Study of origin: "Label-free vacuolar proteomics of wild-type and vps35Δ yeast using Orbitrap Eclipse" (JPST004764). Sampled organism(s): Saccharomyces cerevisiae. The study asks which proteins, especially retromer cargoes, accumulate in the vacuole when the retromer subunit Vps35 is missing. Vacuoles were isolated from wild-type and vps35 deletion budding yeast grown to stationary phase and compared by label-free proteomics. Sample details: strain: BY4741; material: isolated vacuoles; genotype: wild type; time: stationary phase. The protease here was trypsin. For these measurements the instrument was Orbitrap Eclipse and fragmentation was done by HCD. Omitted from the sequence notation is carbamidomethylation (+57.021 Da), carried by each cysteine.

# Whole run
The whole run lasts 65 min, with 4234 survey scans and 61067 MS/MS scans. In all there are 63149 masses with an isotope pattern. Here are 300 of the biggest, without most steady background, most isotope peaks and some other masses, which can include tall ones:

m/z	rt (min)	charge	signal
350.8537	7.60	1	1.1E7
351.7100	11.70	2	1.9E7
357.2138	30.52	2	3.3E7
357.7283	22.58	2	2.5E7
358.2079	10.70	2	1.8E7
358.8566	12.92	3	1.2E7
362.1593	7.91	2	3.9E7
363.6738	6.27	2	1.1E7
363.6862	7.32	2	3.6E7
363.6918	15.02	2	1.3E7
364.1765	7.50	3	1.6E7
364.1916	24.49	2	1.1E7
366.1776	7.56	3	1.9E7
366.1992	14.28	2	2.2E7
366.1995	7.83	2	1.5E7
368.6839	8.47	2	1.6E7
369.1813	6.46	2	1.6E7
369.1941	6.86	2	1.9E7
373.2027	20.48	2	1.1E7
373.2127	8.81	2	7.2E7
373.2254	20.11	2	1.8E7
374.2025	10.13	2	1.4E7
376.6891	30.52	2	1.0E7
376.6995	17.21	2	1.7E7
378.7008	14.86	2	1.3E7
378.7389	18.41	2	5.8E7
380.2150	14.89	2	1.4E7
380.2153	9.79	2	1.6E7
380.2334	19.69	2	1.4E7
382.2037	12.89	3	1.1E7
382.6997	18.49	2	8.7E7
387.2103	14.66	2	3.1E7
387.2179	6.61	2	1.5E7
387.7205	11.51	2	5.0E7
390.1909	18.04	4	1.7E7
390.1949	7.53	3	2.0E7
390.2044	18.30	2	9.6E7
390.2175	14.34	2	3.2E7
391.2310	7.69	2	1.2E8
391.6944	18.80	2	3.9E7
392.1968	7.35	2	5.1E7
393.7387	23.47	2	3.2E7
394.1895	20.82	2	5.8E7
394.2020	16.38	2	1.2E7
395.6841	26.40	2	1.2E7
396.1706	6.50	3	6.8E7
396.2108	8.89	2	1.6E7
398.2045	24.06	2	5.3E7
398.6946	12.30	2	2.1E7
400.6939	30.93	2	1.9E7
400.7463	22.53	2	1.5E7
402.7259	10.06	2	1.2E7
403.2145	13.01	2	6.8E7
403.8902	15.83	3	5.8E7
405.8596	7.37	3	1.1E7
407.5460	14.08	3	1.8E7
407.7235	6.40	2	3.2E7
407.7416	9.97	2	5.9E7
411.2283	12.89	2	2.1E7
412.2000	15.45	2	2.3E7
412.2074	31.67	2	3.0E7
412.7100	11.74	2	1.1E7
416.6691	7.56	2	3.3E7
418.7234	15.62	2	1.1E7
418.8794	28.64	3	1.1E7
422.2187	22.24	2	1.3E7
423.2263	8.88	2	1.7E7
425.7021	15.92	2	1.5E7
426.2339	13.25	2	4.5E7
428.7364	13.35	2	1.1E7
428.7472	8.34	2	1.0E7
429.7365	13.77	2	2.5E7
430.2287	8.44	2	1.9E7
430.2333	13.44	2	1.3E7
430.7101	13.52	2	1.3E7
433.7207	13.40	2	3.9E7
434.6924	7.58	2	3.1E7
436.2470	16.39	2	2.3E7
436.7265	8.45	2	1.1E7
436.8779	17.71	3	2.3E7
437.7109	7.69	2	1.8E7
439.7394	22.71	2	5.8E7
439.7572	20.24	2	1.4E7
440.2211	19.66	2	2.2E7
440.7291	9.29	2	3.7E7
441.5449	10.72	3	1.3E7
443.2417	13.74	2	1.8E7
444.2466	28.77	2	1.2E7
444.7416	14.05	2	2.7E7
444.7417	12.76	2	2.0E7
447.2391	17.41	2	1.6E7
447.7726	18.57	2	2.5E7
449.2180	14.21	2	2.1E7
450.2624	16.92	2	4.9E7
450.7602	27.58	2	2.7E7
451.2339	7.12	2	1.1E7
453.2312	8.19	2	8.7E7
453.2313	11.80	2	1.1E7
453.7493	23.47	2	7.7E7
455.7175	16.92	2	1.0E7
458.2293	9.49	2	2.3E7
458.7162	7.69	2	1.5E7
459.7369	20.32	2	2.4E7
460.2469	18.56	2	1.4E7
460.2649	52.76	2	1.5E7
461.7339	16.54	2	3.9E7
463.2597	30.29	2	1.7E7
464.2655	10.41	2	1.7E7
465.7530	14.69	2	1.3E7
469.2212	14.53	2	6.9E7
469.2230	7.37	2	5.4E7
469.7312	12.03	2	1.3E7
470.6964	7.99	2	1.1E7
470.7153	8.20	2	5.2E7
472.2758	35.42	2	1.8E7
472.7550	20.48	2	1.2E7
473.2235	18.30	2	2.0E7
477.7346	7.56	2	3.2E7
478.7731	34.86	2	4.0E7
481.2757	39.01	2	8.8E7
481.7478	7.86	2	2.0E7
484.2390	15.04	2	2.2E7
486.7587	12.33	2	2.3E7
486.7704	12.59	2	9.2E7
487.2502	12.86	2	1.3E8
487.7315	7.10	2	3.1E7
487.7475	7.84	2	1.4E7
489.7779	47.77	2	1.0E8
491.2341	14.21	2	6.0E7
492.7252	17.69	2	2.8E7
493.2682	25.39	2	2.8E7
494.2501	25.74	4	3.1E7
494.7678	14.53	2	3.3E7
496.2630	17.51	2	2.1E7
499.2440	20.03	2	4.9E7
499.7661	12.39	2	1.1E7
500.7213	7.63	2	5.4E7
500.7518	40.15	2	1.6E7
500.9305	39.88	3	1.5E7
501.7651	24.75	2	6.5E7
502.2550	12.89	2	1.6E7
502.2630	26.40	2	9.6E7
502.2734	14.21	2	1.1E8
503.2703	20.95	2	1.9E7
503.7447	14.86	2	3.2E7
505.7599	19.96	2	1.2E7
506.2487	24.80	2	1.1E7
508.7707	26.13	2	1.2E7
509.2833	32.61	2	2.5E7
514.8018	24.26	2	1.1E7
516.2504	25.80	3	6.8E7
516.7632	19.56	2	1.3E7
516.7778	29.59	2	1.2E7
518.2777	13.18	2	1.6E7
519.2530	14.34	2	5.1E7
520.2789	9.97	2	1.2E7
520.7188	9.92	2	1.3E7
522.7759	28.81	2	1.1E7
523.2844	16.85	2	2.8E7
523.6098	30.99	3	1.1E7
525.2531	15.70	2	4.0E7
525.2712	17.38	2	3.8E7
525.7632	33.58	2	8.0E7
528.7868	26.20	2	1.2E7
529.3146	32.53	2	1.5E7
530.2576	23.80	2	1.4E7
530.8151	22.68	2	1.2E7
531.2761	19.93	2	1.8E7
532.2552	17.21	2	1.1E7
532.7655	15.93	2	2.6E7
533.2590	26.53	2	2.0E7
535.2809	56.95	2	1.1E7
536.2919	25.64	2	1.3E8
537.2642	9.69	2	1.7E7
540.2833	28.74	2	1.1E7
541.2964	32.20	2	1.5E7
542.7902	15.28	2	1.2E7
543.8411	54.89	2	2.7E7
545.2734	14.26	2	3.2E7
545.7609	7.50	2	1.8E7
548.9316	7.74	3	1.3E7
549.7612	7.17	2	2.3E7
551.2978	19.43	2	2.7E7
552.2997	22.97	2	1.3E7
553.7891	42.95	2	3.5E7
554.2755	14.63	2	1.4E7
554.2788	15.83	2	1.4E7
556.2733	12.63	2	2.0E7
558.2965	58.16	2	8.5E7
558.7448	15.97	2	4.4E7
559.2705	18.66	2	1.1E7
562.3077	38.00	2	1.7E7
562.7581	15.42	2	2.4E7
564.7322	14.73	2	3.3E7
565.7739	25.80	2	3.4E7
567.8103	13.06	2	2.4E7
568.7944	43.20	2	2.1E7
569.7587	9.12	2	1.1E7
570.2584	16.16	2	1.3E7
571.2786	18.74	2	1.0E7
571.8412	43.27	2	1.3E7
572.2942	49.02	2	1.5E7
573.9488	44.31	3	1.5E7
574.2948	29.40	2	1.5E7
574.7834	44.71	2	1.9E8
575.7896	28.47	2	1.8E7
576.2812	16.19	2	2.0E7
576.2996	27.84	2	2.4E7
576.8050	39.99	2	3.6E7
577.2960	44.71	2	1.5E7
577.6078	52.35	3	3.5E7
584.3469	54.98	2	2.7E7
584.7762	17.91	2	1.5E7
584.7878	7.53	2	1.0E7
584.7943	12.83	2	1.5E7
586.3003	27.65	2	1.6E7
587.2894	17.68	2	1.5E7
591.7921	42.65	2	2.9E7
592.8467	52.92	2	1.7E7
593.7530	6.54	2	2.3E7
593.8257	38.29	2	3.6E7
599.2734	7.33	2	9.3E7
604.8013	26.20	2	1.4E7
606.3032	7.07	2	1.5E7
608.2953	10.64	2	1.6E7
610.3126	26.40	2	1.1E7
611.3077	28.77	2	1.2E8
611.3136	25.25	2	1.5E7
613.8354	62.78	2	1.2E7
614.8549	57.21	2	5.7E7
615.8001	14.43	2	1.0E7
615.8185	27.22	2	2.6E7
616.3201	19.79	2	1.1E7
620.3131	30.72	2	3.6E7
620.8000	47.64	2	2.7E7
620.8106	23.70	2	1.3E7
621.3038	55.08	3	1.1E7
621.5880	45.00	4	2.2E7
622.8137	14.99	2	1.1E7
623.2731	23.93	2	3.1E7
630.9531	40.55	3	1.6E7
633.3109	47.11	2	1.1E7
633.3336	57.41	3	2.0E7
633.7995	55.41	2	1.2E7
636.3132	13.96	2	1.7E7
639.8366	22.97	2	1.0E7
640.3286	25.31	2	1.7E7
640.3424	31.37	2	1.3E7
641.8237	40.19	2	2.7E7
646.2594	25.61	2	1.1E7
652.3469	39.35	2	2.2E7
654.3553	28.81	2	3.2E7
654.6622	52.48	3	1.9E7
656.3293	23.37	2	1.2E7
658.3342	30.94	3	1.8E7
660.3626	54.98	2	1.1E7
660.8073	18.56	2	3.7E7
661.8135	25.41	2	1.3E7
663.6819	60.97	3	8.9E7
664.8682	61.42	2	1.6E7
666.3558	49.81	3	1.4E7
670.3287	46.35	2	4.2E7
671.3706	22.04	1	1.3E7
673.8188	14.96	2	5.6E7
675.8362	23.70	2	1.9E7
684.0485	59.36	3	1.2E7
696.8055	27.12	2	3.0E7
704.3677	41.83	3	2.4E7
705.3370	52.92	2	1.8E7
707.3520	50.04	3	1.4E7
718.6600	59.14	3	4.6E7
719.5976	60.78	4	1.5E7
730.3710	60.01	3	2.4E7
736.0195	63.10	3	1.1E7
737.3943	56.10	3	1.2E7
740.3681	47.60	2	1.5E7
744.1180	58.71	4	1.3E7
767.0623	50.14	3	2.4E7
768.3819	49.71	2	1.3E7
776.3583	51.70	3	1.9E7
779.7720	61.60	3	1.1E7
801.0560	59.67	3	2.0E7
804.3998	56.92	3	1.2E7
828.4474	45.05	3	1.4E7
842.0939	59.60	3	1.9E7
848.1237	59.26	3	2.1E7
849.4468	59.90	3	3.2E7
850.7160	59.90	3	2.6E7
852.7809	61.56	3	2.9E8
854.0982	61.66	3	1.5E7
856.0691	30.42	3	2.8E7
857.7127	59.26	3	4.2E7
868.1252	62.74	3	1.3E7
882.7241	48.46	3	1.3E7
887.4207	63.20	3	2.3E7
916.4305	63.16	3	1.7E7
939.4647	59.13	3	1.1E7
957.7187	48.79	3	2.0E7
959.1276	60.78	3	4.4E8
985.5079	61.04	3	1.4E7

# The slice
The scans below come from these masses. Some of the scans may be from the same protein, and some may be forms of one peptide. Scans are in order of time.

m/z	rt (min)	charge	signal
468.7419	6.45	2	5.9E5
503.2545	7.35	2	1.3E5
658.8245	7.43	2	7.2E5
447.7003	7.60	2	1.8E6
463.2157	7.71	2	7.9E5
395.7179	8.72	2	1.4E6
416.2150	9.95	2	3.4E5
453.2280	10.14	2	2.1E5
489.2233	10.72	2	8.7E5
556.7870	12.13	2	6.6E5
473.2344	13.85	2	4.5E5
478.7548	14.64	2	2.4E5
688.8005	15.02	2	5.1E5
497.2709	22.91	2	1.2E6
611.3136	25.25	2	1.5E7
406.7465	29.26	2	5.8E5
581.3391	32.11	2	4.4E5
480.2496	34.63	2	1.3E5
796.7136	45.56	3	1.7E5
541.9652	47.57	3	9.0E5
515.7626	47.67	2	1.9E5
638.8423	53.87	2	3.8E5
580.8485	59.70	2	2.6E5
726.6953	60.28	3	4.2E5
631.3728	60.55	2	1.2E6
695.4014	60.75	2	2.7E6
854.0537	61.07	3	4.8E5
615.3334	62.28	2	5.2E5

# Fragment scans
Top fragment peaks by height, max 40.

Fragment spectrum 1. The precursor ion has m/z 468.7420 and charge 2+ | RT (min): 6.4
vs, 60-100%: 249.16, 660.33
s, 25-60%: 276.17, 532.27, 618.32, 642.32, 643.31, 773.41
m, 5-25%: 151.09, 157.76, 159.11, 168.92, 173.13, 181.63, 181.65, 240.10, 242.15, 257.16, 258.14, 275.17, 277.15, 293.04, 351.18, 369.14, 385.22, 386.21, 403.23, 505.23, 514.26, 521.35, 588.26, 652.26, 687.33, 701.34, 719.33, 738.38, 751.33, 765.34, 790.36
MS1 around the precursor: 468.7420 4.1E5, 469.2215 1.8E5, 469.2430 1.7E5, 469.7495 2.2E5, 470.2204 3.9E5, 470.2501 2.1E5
Assignments: y2 (275.17); y3 (403.23); y4 (532.27); y5 (660.33); y6 (773.41); b2 (277.15); b6 (790.36); y2-H2O (257.16); y2-NH3 (258.14); y3-H2O (385.22); y3-NH3 (386.21); y4-H2O (514.26); y5-H2O (642.32); y5-NH3 (643.31); a2 (249.16); internal LQ (242.15)
Match: YLQEQQK
Probability correct: 0.99
Competing matches: none close
Source protein: Casein kinase I homolog 1 (YCK1, P23291)

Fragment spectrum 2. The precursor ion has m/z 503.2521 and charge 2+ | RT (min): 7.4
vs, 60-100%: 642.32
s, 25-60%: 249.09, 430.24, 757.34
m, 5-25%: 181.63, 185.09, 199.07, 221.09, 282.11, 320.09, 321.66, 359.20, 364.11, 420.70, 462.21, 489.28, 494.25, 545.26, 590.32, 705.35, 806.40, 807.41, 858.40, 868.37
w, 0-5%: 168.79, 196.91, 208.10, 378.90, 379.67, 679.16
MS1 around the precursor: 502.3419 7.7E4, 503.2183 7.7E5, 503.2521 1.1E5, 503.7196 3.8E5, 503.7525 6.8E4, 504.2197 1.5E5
Assignments: y4 (489.28); y5 (590.32); y6 (705.35); y7 (806.40); prec-H2O²⁺ (494.25)
Match: QATDTSNIR
Probability correct: 0.90
Competing matches: none close
Source protein: Guanine nucleotide-binding protein alpha-2 subunit (GPA2, P10823)

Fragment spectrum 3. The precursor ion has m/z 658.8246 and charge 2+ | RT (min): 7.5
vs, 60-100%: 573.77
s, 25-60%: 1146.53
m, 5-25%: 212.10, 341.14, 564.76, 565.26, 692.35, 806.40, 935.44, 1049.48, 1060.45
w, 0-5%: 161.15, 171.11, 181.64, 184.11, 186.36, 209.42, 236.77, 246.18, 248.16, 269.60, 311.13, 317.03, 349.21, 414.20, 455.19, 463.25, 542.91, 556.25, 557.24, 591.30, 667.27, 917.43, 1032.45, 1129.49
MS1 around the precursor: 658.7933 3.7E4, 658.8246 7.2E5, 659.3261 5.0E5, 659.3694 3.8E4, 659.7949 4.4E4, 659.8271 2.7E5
Assignments: y2 (248.16); y3 (349.21); y4 (463.25); y5 (591.30); y6 (692.35); y7 (806.40); y8 (935.44); y9 (1049.48); y10 (1146.53); y10²⁺ (573.77); b2 (171.11); y8-H2O (917.43); y9-NH3 (1032.45); y10-H2O²⁺ (564.76); y10-NH3²⁺ (565.26); internal PN-CO (184.11); internal PN (212.10); internal PNE (341.14); internal PNEN (455.19)
Match: AVPNENTQNTTK
Probability correct: 0.99
Competing matches: none close
Source protein: Uncharacterized membrane protein YDL180W (YDL180W, Q12301)

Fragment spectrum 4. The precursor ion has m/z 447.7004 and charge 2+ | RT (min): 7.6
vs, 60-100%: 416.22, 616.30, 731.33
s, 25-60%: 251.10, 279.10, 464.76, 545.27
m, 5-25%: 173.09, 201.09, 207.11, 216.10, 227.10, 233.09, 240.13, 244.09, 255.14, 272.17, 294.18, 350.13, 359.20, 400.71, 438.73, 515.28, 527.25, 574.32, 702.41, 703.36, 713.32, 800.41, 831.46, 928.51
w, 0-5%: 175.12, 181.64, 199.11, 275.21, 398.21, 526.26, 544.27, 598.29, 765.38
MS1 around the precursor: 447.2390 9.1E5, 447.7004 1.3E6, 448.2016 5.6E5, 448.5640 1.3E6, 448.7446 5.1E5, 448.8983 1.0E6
Assignments: y1 (175.12); y2 (272.17); y3 (359.20); y4 (416.22); y5 (545.27); y6 (616.30); y7 (731.33); b2 (279.10); b3 (350.13); y2-NH3 (255.14); y4-H2O (398.21); y5-H2O (527.25); y6-H2O (598.29); y7-H2O (713.32); a2 (251.10); internal AE-CO (173.09); internal AE (201.09)
Match: YDAEGSPR
Probability correct: 0.99
Competing matches: none close
Source protein: Protein SEY1 (SEY1, Q99287)

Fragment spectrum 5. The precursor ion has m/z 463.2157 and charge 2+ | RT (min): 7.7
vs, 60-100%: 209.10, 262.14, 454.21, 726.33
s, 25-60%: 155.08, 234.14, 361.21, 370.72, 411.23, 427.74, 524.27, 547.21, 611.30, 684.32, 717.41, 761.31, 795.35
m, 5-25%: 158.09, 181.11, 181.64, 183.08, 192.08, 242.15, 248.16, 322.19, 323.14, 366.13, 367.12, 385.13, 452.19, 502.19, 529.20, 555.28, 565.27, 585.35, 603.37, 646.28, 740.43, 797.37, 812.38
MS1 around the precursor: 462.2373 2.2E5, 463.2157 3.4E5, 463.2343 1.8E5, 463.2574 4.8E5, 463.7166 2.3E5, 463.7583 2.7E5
Assignments: y2 (262.14); y3 (361.21); y4 (524.27); y5 (611.30); y6 (726.33); y7 (797.37); b2-NH3 (183.08); b4-NH3 (385.13); b5-H2O (547.21); b6-H2O (646.28); b7-H2O (761.31); prec-H2O²⁺ (454.21); internal DSY (366.13)
Match: QADSYVDK
Probability correct: 0.99
Competing matches: none close
Source protein: t-SNARE VTI1 (VTI1, Q04338)

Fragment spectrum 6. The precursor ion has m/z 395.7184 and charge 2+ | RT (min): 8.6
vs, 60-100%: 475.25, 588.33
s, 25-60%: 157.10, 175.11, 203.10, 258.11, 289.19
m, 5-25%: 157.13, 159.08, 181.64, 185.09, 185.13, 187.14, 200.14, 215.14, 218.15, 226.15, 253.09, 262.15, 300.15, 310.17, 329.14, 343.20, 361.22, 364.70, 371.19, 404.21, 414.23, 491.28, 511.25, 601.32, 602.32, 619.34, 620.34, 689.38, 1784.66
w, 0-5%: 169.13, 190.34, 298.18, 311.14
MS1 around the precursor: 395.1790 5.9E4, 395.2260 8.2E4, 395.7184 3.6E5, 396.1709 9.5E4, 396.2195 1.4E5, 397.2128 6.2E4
Assignments: y2 (218.15); y4 (475.25); y5 (588.33); y6 (689.38); b2 (203.10); y2-H2O (200.14); b2-H2O (185.09); b3-H2O (298.18); a2 (175.11); internal TL-CO (187.14); internal TL (215.14); internal EQ (258.11); internal EQA-H2O (311.14); internal EQA (329.14); internal LEQ (371.19)
Match: TTLEQAK
Probability correct: 0.80
Competing matches: none close
Source protein: t-SNARE VTI1 (VTI1, Q04338), if the peptide is right

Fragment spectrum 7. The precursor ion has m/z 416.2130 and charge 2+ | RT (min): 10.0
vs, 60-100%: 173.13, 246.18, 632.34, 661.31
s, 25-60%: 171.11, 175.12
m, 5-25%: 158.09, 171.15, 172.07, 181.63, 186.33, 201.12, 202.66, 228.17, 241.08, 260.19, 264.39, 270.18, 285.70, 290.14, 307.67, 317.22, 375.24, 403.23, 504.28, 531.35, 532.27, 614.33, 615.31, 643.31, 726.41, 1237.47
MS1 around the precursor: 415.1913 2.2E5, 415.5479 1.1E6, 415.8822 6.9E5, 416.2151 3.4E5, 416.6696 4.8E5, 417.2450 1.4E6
Assignments: y1 (175.12); y2 (290.14); y3 (403.23); y4 (532.27); y5 (661.31); b2 (171.11); y1-NH3 (158.09); y5-H2O (643.31)
Match: AVEEIDR
Probability correct: 0.99
Competing matches: none close
Source protein: Protein ERP2 (ERP2, P39704)

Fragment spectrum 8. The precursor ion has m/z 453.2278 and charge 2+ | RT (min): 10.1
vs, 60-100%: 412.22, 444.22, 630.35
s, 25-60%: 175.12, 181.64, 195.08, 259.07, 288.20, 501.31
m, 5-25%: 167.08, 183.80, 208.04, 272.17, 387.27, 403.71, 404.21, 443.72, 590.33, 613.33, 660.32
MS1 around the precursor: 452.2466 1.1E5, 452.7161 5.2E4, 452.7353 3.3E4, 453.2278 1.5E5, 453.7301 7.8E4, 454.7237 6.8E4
Assignments: y1 (175.12); y2 (288.20); y3 (387.27); y4 (501.31); y5 (630.35); y5-NH3 (613.33); b2-NH3 (259.07); prec-H2O²⁺ (444.22)
Match: QM[+15.9949]ENVLR
Probability correct: 0.99
Competing matches: none close
Source protein: Eukaryotic translation initiation factor 2 subunit beta (SUI3, P09064)

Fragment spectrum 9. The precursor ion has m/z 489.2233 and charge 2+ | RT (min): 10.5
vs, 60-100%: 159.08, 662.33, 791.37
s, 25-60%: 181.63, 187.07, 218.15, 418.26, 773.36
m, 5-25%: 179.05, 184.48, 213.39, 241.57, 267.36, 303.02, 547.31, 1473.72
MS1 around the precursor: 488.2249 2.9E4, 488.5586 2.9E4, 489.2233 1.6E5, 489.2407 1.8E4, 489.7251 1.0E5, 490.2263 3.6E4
Assignments: y2 (218.15); y4 (418.26); y5 (547.31); y6 (662.33); y7 (791.37); b2 (187.07); y7-H2O (773.36); a2 (159.08)
Match: DAEDESLAK
Probability correct: 0.99
Competing matches: none close
Source protein: Rho GDP-dissociation inhibitor (RDI1, Q12434)

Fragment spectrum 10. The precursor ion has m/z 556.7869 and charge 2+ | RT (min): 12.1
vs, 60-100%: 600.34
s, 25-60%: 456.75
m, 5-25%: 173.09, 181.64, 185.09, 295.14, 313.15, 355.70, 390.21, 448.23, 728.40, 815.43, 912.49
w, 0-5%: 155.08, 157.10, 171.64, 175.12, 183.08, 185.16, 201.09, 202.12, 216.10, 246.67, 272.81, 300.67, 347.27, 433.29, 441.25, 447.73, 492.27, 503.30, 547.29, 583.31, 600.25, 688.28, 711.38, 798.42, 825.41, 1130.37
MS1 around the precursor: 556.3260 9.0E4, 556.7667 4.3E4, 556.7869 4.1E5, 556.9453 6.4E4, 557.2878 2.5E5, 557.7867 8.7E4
Assignments: y1 (175.12); y3 (390.21); y4 (503.30); y5 (600.34); y5²⁺ (300.67); y6 (728.40); y7 (815.43); y8 (912.49); y8²⁺ (456.75); y9²⁺ (492.27); b2 (201.09); y5-NH3 (583.31); y6-NH3 (711.38); y6-H2O²⁺ (355.70); y7-NH3 (798.42); y8-NH3²⁺ (448.23); b2-H2O (183.08); a2 (173.09); internal PS-CO (157.10); internal PS (185.09); internal SQ (216.10); internal PSQ-H2O (295.14); internal PSQ (313.15)
Match: EAPSQPLSQR
Probability correct: 0.99
Competing matches: none close
Source protein: t-SNARE VTI1 (VTI1, Q04338)

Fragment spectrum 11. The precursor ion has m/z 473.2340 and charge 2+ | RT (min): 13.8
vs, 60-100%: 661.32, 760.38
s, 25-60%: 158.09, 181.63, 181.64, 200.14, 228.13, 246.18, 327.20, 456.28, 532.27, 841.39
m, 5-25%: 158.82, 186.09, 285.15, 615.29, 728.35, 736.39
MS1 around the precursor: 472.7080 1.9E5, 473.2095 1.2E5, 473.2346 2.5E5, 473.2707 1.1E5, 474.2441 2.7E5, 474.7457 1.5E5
Relative to scan 7, this peptide measures about 114.04 Da heavier. The peaks in common include that scan's y4 and y5. Moved by the same mass: that scan's b2 to 285.15 (b3 here).
Assignments: y4 (532.27); y5 (661.32); y6 (760.38); b2 (186.09); b3 (285.15); a2 (158.09)
Match: NAVEEIDR
Probability correct: 0.75
Competing matches: none close
Source protein: Protein ERP2 (ERP2, P39704), if the peptide is right

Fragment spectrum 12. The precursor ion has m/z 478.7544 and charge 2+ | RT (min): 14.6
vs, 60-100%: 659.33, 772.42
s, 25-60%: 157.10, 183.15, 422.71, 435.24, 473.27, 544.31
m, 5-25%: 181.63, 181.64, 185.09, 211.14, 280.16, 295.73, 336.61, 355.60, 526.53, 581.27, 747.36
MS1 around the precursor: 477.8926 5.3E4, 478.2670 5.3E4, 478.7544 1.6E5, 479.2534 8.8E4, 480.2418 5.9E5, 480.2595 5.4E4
Assignments: y5 (473.27); y6 (544.31); y7 (659.33); y8 (772.42); y9²⁺ (435.24); b2 (185.09); b3-H2O (280.16); a2 (157.10); internal PL-CO (183.15); internal PL (211.14)
Match: SPLDAPSAAK
Probability correct: 0.99
Competing matches: none close
Source protein: Golgi to ER traffic protein 2 (GET2, P40056)

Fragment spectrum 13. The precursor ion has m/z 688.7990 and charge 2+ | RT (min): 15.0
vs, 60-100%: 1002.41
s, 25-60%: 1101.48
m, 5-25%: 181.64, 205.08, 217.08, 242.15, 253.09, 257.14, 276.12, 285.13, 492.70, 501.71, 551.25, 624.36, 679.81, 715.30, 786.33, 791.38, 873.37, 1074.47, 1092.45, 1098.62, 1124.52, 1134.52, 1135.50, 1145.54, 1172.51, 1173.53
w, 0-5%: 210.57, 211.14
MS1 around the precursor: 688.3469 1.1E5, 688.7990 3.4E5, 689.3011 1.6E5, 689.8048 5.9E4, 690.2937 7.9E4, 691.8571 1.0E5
Assignments: y2 (205.08); y3 (276.12); b6 (715.30); b7 (786.33); b8 (873.37); b9 (1002.41); b9²⁺ (501.71); b10 (1101.48); b10²⁺ (551.25); b11 (1172.51); b9-H2O²⁺ (492.70); internal SE (217.08); internal VAA (242.15)
Match: DRAEQDASEVAAD
Probability correct: 0.99
Competing matches: none close
Source protein: V-type proton ATPase subunit D (VMA8, P32610)

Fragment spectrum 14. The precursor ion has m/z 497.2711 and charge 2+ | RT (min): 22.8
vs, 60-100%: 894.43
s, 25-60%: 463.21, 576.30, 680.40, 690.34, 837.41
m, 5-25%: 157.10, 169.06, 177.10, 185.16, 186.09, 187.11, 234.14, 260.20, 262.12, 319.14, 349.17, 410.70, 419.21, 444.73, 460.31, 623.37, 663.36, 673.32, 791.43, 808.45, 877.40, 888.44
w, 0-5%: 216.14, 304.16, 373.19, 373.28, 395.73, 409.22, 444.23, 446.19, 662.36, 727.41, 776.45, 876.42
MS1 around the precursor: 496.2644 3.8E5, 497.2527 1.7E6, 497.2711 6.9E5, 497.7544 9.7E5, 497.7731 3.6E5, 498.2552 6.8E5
Assignments: y2 (260.20); y3 (373.28); y4 (460.31); y5 (623.37); y6 (680.40); y7 (808.45); b2 (186.09); y6-NH3 (663.36); y7-NH3 (791.43); y7-H2O²⁺ (395.73); b2-NH3 (169.06)
Match: ANQGYSLLK
Probability correct: 0.99
Competing matches: none close
Source protein: V-type proton ATPase subunit D (VMA8, P32610)

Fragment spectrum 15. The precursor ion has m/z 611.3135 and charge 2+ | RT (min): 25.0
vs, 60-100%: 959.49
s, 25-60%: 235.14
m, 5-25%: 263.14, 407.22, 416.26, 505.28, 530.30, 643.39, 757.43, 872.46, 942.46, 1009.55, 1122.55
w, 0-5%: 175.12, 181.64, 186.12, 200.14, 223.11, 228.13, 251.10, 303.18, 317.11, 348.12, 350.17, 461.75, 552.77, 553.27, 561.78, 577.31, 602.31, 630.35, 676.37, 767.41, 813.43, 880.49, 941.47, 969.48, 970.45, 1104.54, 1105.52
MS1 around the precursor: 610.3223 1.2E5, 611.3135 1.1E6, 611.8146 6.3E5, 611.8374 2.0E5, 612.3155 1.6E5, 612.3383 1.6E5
Assignments: y1 (175.12); y4 (416.26); y8 (959.49); y9 (1122.55); y9²⁺ (561.78); b2 (263.14); y8-H2O (941.47); y8-NH3 (942.46); y9-H2O (1104.54); y9-NH3 (1105.52); y9-H2O²⁺ (552.77); y9-NH3²⁺ (553.27); a2 (235.14); prec-H2O²⁺ (602.31)
Match: VYWEDIAGLR
Probability correct: 0.35
Competing matches: none close
Source protein: Probable 26S proteasome subunit YTA6 (YTA6, P40328), if the peptide is right

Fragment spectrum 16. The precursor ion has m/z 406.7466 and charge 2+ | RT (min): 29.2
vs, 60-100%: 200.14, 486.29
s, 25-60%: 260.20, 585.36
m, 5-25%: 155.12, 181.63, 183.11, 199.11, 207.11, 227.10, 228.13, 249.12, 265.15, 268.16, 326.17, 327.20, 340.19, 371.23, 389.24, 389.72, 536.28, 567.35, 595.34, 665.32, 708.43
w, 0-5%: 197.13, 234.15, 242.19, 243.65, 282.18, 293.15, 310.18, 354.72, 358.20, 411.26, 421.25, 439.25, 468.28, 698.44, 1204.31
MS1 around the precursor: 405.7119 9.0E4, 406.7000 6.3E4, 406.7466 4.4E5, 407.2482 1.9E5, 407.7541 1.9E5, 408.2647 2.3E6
Assignments: y2 (260.20); y3 (389.24); y4 (486.29); y4²⁺ (243.65); y5 (585.36); y6 (698.44); b2 (228.13); b3 (327.20); y2-H2O (242.19); y3-H2O (371.23); y4-H2O (468.28); y5-H2O (567.35); b3-NH3 (310.18); a2 (200.14); internal VP (197.13); internal PE-CO (199.11); internal PE (227.10); internal VPE (326.17); internal PEL (340.19); internal LVPE (439.25)
Match: NLVPELK
Probability correct: 0.99
Competing matches: none close
Source protein: Protein SEY1 (SEY1, Q99287)

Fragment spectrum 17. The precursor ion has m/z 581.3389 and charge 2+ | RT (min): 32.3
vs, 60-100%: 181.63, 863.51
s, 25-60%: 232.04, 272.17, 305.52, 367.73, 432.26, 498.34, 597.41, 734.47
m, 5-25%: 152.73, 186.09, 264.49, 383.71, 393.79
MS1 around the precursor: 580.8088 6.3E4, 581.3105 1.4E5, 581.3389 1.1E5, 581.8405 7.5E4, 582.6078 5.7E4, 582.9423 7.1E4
Assignments: y2 (272.17); y4 (498.34); y5 (597.41); y6 (734.47); y6²⁺ (367.73); y7 (863.51); y7²⁺ (432.26); b2 (186.09)
Match: NAIEHVIIPR
Probability correct: 0.99
Competing matches: none close
Source protein: V-type proton ATPase subunit D (VMA8, P32610)

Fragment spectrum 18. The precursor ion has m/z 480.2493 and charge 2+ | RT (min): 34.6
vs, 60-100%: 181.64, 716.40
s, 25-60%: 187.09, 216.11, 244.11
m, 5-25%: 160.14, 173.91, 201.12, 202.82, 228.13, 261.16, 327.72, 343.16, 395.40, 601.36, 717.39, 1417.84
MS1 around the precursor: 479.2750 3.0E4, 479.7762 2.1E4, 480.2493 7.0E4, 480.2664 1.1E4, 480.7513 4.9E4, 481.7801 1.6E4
Assignments: y2 (261.16); y5 (601.36); y6 (716.40); b2 (244.11); a2 (216.11); internal DLN (343.16)
Match: GWDLNINK
Probability correct: 0.90
Competing matches: none close
Source protein: Casein kinase I homolog 1 (YCK1, P23291)

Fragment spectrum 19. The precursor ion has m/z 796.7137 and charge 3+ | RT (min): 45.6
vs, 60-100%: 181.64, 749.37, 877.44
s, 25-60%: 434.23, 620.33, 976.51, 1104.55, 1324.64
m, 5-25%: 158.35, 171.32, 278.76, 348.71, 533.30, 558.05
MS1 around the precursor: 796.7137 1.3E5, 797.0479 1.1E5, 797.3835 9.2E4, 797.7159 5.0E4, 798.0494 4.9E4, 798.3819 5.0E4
Assignments: y4 (434.23); y5 (533.30); y6 (620.33); y7 (749.37); y8 (877.44); y9 (976.51); y10 (1104.55); y12 (1324.64)
Match: EVSYATGENIGYQVQESVSTAR
Probability correct: 0.90
Competing matches: none close
Source protein: V-type proton ATPase subunit D (VMA8, P32610)

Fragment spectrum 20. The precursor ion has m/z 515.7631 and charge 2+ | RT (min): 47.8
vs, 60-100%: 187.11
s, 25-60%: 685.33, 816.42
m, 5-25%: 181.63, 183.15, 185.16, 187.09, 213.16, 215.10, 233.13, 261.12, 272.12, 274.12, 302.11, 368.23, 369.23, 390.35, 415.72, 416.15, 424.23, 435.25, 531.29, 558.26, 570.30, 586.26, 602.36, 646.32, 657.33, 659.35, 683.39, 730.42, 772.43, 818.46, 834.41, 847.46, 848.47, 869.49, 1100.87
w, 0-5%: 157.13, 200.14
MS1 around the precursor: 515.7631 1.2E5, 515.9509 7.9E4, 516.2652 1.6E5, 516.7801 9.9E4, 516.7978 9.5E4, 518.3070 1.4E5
Assignments: y3 (368.23); y4 (531.29); y5 (646.32); y7 (816.42); b2 (215.10); b3 (272.12); a2 (187.11)
Match: DVGLDYHVI
Probability correct: 0.99
Competing matches: none close
Source protein: Protein SEY1 (SEY1, Q99287)

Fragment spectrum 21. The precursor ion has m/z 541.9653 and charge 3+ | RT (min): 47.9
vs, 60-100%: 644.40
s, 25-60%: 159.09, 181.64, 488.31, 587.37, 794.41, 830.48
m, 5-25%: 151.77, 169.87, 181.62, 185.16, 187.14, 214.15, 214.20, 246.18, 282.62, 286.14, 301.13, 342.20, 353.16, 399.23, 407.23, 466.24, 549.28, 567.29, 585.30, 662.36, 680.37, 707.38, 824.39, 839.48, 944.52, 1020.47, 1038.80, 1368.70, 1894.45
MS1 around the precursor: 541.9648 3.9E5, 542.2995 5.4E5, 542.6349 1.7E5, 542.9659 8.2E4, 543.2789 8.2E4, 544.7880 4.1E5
Assignments: y2 (246.18); y4 (488.31); y5 (587.37); y6 (644.40); y7 (830.48); y8 (944.52); b3 (353.16); b4 (466.24); b5 (567.29); b6 (680.37); b7 (794.41); y7-NH3²⁺ (407.23); b5-H2O (549.28); b6-H2O (662.36); internal GVE (286.14); internal NW (301.13); internal VEI (342.20); immonium W (159.09)
Match: TNHLTLNWGVEIVK
Probability correct: 0.99
Competing matches: none close
Source protein: Rho GDP-dissociation inhibitor (RDI1, Q12434)

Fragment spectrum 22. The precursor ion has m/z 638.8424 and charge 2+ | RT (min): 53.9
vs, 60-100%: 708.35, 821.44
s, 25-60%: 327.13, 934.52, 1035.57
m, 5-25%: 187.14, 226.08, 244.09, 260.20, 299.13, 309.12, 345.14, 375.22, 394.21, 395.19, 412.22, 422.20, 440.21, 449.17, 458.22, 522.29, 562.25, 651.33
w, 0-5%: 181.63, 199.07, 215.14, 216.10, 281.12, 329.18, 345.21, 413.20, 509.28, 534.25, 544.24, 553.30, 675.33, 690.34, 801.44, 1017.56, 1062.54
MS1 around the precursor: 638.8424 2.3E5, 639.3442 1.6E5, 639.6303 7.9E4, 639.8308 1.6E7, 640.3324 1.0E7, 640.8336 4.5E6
Assignments: y3 (345.21); y7 (801.44); y9 (1062.54); b2 (215.14); b3 (329.18); a2 (187.14)
Match: TLNFLDDLPTK
Probability correct: 0.90
Competing matches: none close
Source protein: Protein kinase-like protein SCY1 (SCY1, P53009)

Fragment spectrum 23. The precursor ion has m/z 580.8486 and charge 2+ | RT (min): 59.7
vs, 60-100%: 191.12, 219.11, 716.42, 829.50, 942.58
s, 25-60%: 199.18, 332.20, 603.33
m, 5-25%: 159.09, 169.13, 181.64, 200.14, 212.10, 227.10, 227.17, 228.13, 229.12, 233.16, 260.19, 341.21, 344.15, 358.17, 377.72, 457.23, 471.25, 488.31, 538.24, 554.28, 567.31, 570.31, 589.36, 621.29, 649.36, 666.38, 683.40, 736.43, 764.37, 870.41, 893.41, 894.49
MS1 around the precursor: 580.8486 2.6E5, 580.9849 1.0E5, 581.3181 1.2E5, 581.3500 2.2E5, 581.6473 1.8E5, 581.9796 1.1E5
Assignments: y2 (260.19); y4 (488.31); y5 (603.33); y6 (716.42); y7 (829.50); y8 (942.58); b2 (219.11); b3 (332.20); a2 (191.12); internal II-CO (199.18); internal II (227.17); internal LD (229.12); internal DEV (344.15); internal LDEV (457.23); internal ILDE (471.25)
Match: AFIILDEVIK
Probability correct: 0.99
Competing matches: none close
Source protein: V-type proton ATPase subunit D (VMA8, P32610)

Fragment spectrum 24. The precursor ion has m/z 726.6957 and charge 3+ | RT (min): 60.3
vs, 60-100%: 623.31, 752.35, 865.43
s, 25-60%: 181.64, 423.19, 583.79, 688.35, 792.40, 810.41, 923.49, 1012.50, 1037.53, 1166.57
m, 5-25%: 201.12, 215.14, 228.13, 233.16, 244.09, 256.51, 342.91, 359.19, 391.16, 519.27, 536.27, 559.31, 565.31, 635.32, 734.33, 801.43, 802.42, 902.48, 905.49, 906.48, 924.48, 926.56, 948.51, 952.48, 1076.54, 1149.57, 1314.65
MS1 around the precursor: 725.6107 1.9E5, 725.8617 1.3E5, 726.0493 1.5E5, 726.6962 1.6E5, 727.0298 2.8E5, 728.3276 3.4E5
Assignments: y3 (423.19); y4 (536.27); y5 (623.31); y6 (752.35); y7 (865.43); y8 (1012.50); b2 (228.13); b5 (565.31); b8 (810.41); b9 (923.49); b10 (1037.53); b10²⁺ (519.27); b11 (1166.57); b11²⁺ (583.79); y5-CH4SO (559.31); y6-CH4SO (688.35); y6-H2O (734.33); y7-CH4SO (801.43); y8-CH4SO (948.51); b6-NH3 (635.32); b8-H2O (792.40); b9-H2O (905.49); b9-NH3 (906.48); internal IS (201.12); internal TI (215.14); internal NE (244.09); internal NEF (391.16)
Match: LNSHISGTINEFLESLM[+15.9949]EK
Probability correct: 0.99
Competing matches: none close
Source protein: Protein SEY1 (SEY1, Q99287)

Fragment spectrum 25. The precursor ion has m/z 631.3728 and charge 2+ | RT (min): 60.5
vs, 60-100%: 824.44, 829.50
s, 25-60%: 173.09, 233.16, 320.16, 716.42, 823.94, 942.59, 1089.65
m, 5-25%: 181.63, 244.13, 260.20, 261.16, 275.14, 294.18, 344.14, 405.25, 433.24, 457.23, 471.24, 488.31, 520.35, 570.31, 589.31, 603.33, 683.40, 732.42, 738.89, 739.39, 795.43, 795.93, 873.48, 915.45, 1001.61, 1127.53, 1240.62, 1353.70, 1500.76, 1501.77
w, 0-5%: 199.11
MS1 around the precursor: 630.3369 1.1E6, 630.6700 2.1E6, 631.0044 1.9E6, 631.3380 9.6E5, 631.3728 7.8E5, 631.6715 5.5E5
Relative to scan 23, this peptide measures about 101.05 Da heavier. Recurring here: scan 23's y2, y4, y5, y6, y7 and y8. Shifted by that mass: scan 23's b2 to 320.16 (b3 here), b3 to 433.24 (b4 here).
Assignments: y2 (260.20); y4 (488.31); y5 (603.33); y6 (716.42); y7 (829.50); y8 (942.59); y9 (1089.65); b2 (173.09); b3 (320.16); b4 (433.24); a4 (405.25); internal FI-CO (233.16); internal FI (261.16); internal DEV (344.14); internal LDEV (457.23); internal ILDE (471.24)
Match: TAFIILDEVIK
Probability correct: 0.99
Competing matches: none close
Source protein: V-type proton ATPase subunit D (VMA8, P32610)

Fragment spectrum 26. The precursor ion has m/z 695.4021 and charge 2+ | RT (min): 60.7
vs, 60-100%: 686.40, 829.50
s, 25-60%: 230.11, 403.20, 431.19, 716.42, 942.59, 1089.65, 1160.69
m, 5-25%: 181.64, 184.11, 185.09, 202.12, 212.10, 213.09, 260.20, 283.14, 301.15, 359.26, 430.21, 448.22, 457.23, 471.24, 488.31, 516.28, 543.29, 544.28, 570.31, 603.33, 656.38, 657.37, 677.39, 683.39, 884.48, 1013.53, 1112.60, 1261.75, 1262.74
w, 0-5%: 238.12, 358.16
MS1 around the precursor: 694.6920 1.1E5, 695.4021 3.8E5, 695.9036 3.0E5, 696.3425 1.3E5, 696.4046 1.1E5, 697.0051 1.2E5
Compared with scan 25, this peptide measures about 128.06 Da heavier. The peaks in common include that scan's y2, y4, y5, y6, y7, y8 and y9. Shifted by that mass: that scan's b2 to 301.15 (b3 here), b3 to 448.22 (b4 here).
Assignments: y2 (260.20); y3 (359.26); y4 (488.31); y5 (603.33); y6 (716.42); y7 (829.50); y8 (942.59); y9 (1089.65); y10 (1160.69); y11 (1261.75); b2 (230.11); b3 (301.15); b4 (448.22); b2-H2O (212.10); b2-NH3 (213.09); b3-H2O (283.14); b4-H2O (430.21); b4-NH3 (431.19); b5-H2O (543.29); b5-NH3 (544.28); b6-H2O (656.38); b6-NH3 (657.37); b8-H2O (884.48); b9-H2O (1013.53); b10-H2O (1112.60); a2 (202.12); prec-H2O²⁺ (686.40); internal LDE (358.16); internal LDEV (457.23); internal ILDE (471.24)
Match: QTAFIILDEVIK
Probability correct: 0.99
Competing matches: none close
Source protein: V-type proton ATPase subunit D (VMA8, P32610)

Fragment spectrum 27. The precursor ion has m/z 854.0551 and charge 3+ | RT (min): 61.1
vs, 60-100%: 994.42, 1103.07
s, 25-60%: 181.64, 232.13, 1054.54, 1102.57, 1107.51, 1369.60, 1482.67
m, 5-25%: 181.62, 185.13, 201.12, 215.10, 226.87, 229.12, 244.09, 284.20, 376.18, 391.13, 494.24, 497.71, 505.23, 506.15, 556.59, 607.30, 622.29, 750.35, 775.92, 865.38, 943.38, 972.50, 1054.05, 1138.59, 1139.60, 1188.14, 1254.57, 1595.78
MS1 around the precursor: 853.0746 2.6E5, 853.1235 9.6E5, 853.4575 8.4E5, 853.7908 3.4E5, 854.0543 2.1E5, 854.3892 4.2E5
Assignments: y2 (232.13); b4 (494.24); b5 (622.29); b6 (750.35); b7 (865.38); b8 (994.42); b8²⁺ (497.71); b9 (1107.51); b10 (1254.57); b11 (1369.60); b12 (1482.67); b13 (1595.78); y2-NH3 (215.10); internal VE-CO (201.12); internal VE (229.12); internal QD (244.09); internal DQM[+15.9949] (391.13); internal DELF (505.23); internal DQM[+15.9949]D (506.15)
Match: HVEQQQDELFDLLDQM[+15.9949]DVEVN
Probability correct: 0.99
Competing matches: none close
Source protein: t-SNARE VTI1 (VTI1, Q04338)

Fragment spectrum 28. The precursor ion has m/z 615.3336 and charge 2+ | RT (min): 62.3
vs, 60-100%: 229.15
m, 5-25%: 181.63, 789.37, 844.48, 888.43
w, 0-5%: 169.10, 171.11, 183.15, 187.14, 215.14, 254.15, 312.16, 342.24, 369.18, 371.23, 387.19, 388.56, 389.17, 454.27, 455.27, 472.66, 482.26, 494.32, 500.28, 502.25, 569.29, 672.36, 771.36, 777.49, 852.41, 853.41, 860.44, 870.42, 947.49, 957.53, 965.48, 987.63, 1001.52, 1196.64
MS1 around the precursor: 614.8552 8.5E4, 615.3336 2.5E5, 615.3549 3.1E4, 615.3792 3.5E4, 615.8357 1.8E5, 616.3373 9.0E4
Assignments: y2 (229.15); y3 (342.24); b4 (387.19); b5 (500.28); b8 (789.37); b9 (888.43); b10 (1001.52); b3-H2O (312.16); b4-H2O (369.18); b5-H2O (482.26); b6-H2O (569.29); b8-H2O (771.36); b9-H2O (870.42); a9 (860.44); internal LG (171.11); internal SSDV (389.17)
Match: ESLGLSSDVLPL
Probability correct: 0.90
Competing matches: none close
Source protein: Rho GDP-dissociation inhibitor (RDI1, Q12434)

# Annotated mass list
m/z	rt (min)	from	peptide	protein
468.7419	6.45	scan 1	YLQEQQK	YCK1
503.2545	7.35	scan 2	QATDTSNIR	GPA2
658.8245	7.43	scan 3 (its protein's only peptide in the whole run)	AVPNENTQNTTK	YDL180W (rests on one peptide)
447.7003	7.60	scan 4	YDAEGSPR	SEY1
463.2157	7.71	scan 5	QADSYVDK	VTI1
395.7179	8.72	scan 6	TTLEQAK (uncertain)	VTI1, if the peptide is right
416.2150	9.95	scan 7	AVEEIDR	ERP2
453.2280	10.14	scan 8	QM[+15.9949]ENVLR	SUI3
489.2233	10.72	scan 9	DAEDESLAK	RDI1
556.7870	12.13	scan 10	EAPSQPLSQR	VTI1
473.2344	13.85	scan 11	NAVEEIDR (uncertain)	ERP2, if the peptide is right
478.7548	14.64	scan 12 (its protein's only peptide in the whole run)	SPLDAPSAAK	GET2 (rests on one peptide)
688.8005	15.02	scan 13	DRAEQDASEVAAD	VMA8
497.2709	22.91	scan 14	ANQGYSLLK	VMA8
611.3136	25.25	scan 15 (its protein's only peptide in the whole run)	VYWEDIAGLR (only a guess)	YTA6, if the peptide is right (rests on one peptide)
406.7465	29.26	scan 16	NLVPELK	SEY1
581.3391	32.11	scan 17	NAIEHVIIPR	VMA8
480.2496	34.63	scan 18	GWDLNINK	YCK1
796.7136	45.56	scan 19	EVSYATGENIGYQVQESVSTAR	VMA8
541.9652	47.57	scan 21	TNHLTLNWGVEIVK	RDI1
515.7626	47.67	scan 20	DVGLDYHVI	SEY1
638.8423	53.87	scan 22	TLNFLDDLPTK	SCY1
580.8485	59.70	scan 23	AFIILDEVIK	VMA8
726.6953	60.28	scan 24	LNSHISGTINEFLESLM[+15.9949]EK	SEY1
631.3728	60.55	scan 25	TAFIILDEVIK	VMA8
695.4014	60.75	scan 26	QTAFIILDEVIK	VMA8
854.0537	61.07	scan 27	HVEQQQDELFDLLDQM[+15.9949]DVEVN	VTI1
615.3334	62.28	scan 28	ESLGLSSDVLPL	RDI1

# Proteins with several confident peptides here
- Scans 1 and 18: 2 peptides of Casein kinase I homolog 1 (YCK1, P23291). These scans cover residues 360-367 and 444-450 of its 538 residues.
- Scans 4, 16, 20 and 24: 4 peptides of Protein SEY1 (SEY1, Q99287). These scans cover residues 32-40, 370-388, 471-477 and 570-577 of its 776 residues.
- Scans 5, 10 and 27: 3 peptides of t-SNARE VTI1 (VTI1, Q04338). These scans cover residues 25-34, 40-60 and 171-178 of its 217 residues. Scan 6 may belong here too.
- Scans 9, 21 and 28: 3 peptides of Rho GDP-dissociation inhibitor (RDI1, Q12434). These scans cover residues 35-43, 46-57 and 188-201 of its 202 residues.
- Scans 13, 14, 17, 19, 23, 25 and 26: 7 peptides of V-type proton ATPase subunit D (VMA8, P32610). These scans cover residues 25-33, 70-91, 153-164, 171-180 and 226-238 of its 256 residues.